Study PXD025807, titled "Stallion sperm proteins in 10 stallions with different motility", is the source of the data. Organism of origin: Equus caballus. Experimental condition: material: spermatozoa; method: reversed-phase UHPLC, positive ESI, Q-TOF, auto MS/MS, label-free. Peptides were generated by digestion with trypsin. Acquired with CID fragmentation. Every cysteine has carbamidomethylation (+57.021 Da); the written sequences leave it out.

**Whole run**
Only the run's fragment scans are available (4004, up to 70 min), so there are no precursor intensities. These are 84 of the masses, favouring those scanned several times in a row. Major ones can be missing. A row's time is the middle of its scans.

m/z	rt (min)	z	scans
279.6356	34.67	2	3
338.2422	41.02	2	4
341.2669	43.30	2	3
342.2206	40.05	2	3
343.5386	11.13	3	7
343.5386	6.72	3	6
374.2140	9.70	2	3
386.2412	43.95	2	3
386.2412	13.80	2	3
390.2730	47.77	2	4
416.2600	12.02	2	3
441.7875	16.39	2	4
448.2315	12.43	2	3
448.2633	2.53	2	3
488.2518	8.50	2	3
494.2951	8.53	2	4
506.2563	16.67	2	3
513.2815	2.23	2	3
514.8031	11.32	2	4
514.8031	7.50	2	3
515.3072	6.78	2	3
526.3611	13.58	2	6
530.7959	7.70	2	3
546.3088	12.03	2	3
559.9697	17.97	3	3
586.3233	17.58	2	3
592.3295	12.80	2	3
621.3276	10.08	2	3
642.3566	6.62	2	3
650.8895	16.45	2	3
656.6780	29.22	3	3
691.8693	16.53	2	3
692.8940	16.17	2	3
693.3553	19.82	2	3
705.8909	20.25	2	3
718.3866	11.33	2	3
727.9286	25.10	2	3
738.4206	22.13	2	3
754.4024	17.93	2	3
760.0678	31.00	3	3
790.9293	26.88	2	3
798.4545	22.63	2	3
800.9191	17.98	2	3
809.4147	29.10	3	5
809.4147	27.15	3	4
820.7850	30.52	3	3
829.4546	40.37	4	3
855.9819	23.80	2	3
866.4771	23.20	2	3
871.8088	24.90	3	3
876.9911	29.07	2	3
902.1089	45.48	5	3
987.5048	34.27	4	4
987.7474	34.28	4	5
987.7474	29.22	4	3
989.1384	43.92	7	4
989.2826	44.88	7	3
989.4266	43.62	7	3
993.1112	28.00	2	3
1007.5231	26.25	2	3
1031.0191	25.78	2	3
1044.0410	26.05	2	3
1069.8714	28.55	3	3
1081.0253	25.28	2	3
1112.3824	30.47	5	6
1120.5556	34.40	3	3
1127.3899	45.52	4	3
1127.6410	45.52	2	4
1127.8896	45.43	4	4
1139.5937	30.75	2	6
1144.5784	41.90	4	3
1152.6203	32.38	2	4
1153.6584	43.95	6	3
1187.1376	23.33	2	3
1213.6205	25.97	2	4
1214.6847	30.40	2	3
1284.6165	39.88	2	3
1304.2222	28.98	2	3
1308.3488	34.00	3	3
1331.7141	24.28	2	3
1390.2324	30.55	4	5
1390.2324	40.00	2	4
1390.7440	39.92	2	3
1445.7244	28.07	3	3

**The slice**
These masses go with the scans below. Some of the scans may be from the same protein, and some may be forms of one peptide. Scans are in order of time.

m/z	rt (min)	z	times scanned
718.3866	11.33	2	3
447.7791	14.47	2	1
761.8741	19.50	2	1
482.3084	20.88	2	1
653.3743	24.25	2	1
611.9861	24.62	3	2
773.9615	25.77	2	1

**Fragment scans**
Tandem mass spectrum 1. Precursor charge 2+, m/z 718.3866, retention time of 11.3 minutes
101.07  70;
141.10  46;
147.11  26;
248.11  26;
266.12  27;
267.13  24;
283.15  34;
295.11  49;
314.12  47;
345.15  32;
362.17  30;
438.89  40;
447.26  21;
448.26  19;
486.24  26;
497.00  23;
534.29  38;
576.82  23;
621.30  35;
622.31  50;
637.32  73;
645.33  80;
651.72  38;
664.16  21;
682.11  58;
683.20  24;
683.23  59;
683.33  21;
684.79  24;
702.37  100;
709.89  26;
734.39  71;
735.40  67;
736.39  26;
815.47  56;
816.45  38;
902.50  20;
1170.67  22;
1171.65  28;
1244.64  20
Interpreted peaks: 147.11 y1, 447.26 y5, 534.29 y6, 702.37 y8, 815.47 y9, 266.12 b3, 621.30 b6, 734.39 b7, 902.50 b9, 645.33 b14^2, 576.82 y12-H2O^2, 248.11 b3-H2O, 101.07 a2, 709.89 prec-NH3^2
Peptide: GAHQNIIPASTGAAK
Chance of being right: 90%
Source protein: Glyceraldehyde-3-phosphate dehydrogenase (GAPDHS, A0A3Q2LU41)

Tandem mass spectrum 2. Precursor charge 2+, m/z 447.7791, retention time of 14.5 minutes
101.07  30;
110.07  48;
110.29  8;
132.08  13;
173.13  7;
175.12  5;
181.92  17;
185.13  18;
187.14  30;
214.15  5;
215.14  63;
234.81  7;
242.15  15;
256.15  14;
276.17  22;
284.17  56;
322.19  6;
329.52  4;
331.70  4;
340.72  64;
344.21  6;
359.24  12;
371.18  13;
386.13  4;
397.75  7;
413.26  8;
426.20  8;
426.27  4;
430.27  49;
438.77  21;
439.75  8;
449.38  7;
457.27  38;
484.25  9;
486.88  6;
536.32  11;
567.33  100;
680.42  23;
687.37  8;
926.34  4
Interpreted peaks: 175.12 y1, 359.24 y3, 430.27 y4, 567.33 y5, 284.17 y5^2, 680.42 y6, 340.72 y6^2, 215.14 b2, 536.32 b5, 413.26 y4-NH3, 187.14 a2, 438.77 prec-H2O^2, 322.19 int(LHA), 110.07 imm(H)
Peptide: TLLHAALR
Chance of being right: 98%
Source protein: U3 small nucleolar RNA-interacting protein 2 (IQCF1, F6RPC7)

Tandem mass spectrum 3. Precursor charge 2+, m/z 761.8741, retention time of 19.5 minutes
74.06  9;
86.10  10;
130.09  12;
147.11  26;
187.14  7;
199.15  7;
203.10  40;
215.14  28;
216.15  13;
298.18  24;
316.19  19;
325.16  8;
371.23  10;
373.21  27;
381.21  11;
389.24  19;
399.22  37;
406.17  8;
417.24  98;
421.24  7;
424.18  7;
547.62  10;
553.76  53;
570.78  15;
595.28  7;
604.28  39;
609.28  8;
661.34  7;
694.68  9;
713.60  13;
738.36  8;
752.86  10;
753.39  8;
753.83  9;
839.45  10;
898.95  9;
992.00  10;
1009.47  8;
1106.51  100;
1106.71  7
Interpreted peaks: 147.11 y1, 373.21 y3, 1009.47 y9, 1106.51 y10, 553.76 y10^2, 604.28 y11^2, 203.10 b2, 316.19 b3, 417.24 b4, 130.09 y1-NH3, 595.28 y11-H2O^2, 298.18 b3-H2O, 399.22 b4-H2O, 74.06 a1, 389.24 a4, 752.86 prec-H2O^2, 187.14 int(TL-CO), 215.14 int(TL), 86.10 imm(L/I)
Peptide: TTLTPGPGDYFPEK
Chance of being right: 90%
Source protein: Ciliary microtubule associated protein 1A (CIMAP1A, F7E390)

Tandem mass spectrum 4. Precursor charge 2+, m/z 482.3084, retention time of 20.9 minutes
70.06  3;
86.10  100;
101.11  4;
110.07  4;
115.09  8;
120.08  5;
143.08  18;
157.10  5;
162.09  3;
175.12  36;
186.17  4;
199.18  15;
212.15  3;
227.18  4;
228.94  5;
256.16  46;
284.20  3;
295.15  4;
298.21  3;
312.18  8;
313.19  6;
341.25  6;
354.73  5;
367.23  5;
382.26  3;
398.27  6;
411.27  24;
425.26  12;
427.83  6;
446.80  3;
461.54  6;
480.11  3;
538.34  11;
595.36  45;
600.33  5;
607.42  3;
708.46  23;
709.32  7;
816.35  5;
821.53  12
Interpreted peaks: 175.12 y1, 312.18 y2, 425.26 y3, 538.34 y4, 595.36 y5, 708.46 y6, 354.73 y6^2, 821.53 y7, 411.27 y7^2, 446.80 y8^2, 143.08 b2, 256.16 b3, 295.15 y2-NH3, 284.20 int(LLG), 298.21 int(ALL), 86.10 imm(L/I), 110.07 imm(H)
Peptide: AALLGLLHR
Chance of being right: 99%
Source protein: Trifunctional enzyme subunit beta, mitochondrial (HADHB, A0A9L0RW11)

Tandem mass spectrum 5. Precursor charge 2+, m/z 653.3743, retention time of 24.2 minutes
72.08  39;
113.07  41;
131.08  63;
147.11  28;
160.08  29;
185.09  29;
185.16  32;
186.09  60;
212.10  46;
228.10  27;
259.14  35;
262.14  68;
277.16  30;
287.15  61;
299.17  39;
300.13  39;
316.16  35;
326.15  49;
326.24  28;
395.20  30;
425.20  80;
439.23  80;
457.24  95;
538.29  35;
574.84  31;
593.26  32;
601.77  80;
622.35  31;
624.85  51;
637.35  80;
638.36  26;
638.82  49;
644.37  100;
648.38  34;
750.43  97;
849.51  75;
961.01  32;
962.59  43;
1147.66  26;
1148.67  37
Interpreted peaks: 147.11 y1, 262.14 y2, 425.20 y3, 538.29 y4, 637.35 y5, 750.43 y6, 849.51 y7, 962.59 y8, 1147.66 y11, 624.85 y12^2, 457.24 b6, 326.15 b5-H2O, 439.23 b6-H2O, 131.08 a2, 644.37 prec-H2O^2, 186.09 int(GGA), 277.16 int(LY), 299.17 int(GGAL), 72.08 imm(V)
Peptide: GTGGALVLVLYDK
Chance of being right: 99%
Source protein: ADP/ATP translocase (SLC25A31, F7DPW3)

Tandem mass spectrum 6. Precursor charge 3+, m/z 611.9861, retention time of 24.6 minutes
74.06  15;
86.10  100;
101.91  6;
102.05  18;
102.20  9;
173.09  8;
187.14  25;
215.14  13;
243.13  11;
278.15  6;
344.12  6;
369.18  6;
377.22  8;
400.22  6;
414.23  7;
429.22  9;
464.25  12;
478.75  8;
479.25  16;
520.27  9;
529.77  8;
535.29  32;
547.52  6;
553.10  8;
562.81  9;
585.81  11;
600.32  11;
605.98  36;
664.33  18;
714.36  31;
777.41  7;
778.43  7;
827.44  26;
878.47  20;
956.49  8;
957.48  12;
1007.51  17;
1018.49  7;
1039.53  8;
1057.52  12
Interpreted peaks: 74.06 y1^2, 278.15 y2, 377.22 y3, 464.25 y4, 535.29 y5, 664.33 y6, 777.41 y7, 878.47 y8, 1007.51 y9, 215.14 b2, 714.36 b6, 827.44 b7, 414.23 b7^2, 956.49 b8, 478.75 b8^2, 1057.52 b9, 585.81 b10^2, 1039.53 b9-H2O, 520.27 b9-H2O^2, 187.14 a2, 605.98 prec-H2O^3, 243.13 int(IE), 86.10 imm(L/I), 102.05 imm(E)
Peptide: TIRPMDIETIEASVMK
Chance of being right: 99%
Source protein: Pyruvate dehydrogenase E1 component subunit beta (PDHB, A0A9L0THY9)

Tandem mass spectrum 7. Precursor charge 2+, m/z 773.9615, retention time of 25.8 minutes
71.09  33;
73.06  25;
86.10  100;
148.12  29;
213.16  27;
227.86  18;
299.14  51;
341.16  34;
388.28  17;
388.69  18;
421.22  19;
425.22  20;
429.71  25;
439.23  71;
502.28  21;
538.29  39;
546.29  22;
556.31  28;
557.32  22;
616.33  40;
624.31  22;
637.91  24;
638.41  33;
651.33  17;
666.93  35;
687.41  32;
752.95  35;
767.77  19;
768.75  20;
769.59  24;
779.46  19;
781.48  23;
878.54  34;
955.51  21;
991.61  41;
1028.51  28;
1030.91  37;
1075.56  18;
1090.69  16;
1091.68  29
Compared with scan 5, this peptide measures about 241.17 Da heavier. Moved by the same mass: that scan's y4 to 779.46 (y6 here), y5 to 878.54 (y7 here), y6 to 991.61 (y8 here), y7 to 1090.69 (y9 here).
Interpreted peaks: 779.46 y6, 878.54 y7, 991.61 y8, 1090.69 y9, 637.91 y11^2, 556.31 b7, 439.23 b6-H2O, 538.29 b7-H2O, 86.10 imm(L/I), 638.41 y11^2+i
Peptide: GTGGALVLVLYDKIK
Chance of being right: 90%
Source protein: ADP/ATP translocase (SLC25A31, F7DPW3)

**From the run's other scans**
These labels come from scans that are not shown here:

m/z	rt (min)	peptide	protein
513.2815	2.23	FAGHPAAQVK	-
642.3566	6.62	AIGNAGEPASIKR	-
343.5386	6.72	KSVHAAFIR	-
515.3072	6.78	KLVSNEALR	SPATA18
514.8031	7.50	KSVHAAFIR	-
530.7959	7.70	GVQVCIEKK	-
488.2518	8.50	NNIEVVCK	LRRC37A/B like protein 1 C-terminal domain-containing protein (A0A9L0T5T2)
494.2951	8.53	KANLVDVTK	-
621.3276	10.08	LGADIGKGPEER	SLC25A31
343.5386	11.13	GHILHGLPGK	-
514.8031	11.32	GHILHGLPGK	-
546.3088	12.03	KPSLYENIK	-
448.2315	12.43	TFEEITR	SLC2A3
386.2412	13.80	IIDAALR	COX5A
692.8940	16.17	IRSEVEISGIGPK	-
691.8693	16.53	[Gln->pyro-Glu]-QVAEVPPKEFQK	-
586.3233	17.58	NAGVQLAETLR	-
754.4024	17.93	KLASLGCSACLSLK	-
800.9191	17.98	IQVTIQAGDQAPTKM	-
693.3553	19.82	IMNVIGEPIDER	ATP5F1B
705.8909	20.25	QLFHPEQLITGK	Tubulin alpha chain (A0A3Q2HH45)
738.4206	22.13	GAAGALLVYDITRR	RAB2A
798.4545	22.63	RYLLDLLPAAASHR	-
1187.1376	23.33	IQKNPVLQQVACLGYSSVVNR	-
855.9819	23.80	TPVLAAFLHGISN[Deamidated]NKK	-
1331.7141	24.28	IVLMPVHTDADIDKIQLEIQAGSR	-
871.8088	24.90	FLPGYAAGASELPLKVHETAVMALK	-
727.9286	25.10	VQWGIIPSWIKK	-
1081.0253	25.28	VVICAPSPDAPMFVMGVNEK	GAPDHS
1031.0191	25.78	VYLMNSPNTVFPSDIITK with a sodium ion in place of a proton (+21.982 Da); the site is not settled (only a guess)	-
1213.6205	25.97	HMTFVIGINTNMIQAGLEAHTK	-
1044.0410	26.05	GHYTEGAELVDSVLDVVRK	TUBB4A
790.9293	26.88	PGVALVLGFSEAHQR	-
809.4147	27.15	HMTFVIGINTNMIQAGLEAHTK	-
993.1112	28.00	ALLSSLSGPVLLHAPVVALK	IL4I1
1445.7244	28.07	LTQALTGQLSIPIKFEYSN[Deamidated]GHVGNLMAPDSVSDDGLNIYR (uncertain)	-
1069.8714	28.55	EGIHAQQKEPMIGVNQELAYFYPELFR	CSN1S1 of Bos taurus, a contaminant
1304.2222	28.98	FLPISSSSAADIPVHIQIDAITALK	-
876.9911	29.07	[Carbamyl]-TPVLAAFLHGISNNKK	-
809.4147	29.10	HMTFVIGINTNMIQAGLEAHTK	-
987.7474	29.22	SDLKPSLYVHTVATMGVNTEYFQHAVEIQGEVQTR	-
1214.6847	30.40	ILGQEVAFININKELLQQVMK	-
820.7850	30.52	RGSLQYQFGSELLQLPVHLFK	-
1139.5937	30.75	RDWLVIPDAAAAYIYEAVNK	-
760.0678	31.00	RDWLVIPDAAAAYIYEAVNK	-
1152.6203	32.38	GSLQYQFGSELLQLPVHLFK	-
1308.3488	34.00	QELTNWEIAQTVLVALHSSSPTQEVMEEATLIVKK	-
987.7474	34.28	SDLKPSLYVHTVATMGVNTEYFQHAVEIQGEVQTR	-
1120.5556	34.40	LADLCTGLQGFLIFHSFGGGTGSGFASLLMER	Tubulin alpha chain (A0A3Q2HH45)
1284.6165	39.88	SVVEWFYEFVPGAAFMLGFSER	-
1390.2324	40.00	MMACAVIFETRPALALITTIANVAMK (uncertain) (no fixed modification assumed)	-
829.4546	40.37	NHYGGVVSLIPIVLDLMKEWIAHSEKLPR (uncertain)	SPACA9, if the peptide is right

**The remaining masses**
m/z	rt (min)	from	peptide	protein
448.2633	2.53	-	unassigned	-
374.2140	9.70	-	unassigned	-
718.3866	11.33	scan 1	GAHQNIIPASTGAAK	GAPDHS
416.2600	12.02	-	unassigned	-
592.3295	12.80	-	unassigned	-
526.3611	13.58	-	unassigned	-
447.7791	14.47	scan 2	TLLHAALR	IQCF1
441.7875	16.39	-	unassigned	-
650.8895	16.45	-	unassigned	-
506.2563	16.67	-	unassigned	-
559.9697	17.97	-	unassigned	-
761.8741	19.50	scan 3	TTLTPGPGDYFPEK	CIMAP1A
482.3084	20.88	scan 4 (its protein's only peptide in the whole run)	AALLGLLHR	HADHB (rests on one peptide)
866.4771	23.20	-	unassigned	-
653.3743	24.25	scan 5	GTGGALVLVLYDK	SLC25A31
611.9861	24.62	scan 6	TIRPMDIETIEASVMK	PDHB
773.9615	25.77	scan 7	GTGGALVLVLYDKIK	SLC25A31
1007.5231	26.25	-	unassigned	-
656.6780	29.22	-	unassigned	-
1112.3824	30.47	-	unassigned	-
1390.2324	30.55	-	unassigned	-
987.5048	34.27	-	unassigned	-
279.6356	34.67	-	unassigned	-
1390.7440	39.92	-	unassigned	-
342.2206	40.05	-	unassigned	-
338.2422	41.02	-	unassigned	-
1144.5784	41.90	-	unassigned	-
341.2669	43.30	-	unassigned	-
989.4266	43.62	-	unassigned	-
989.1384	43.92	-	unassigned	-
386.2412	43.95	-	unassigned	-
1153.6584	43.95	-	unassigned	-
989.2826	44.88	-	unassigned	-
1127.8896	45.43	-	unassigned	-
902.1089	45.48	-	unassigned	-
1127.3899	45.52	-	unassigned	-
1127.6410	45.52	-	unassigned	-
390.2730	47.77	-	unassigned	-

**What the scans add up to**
- Scans 5 and 7: 2 peptides of ADP/ATP translocase (SLC25A31, F7DPW3). These scans cover residues 295-309 of its 323 residues.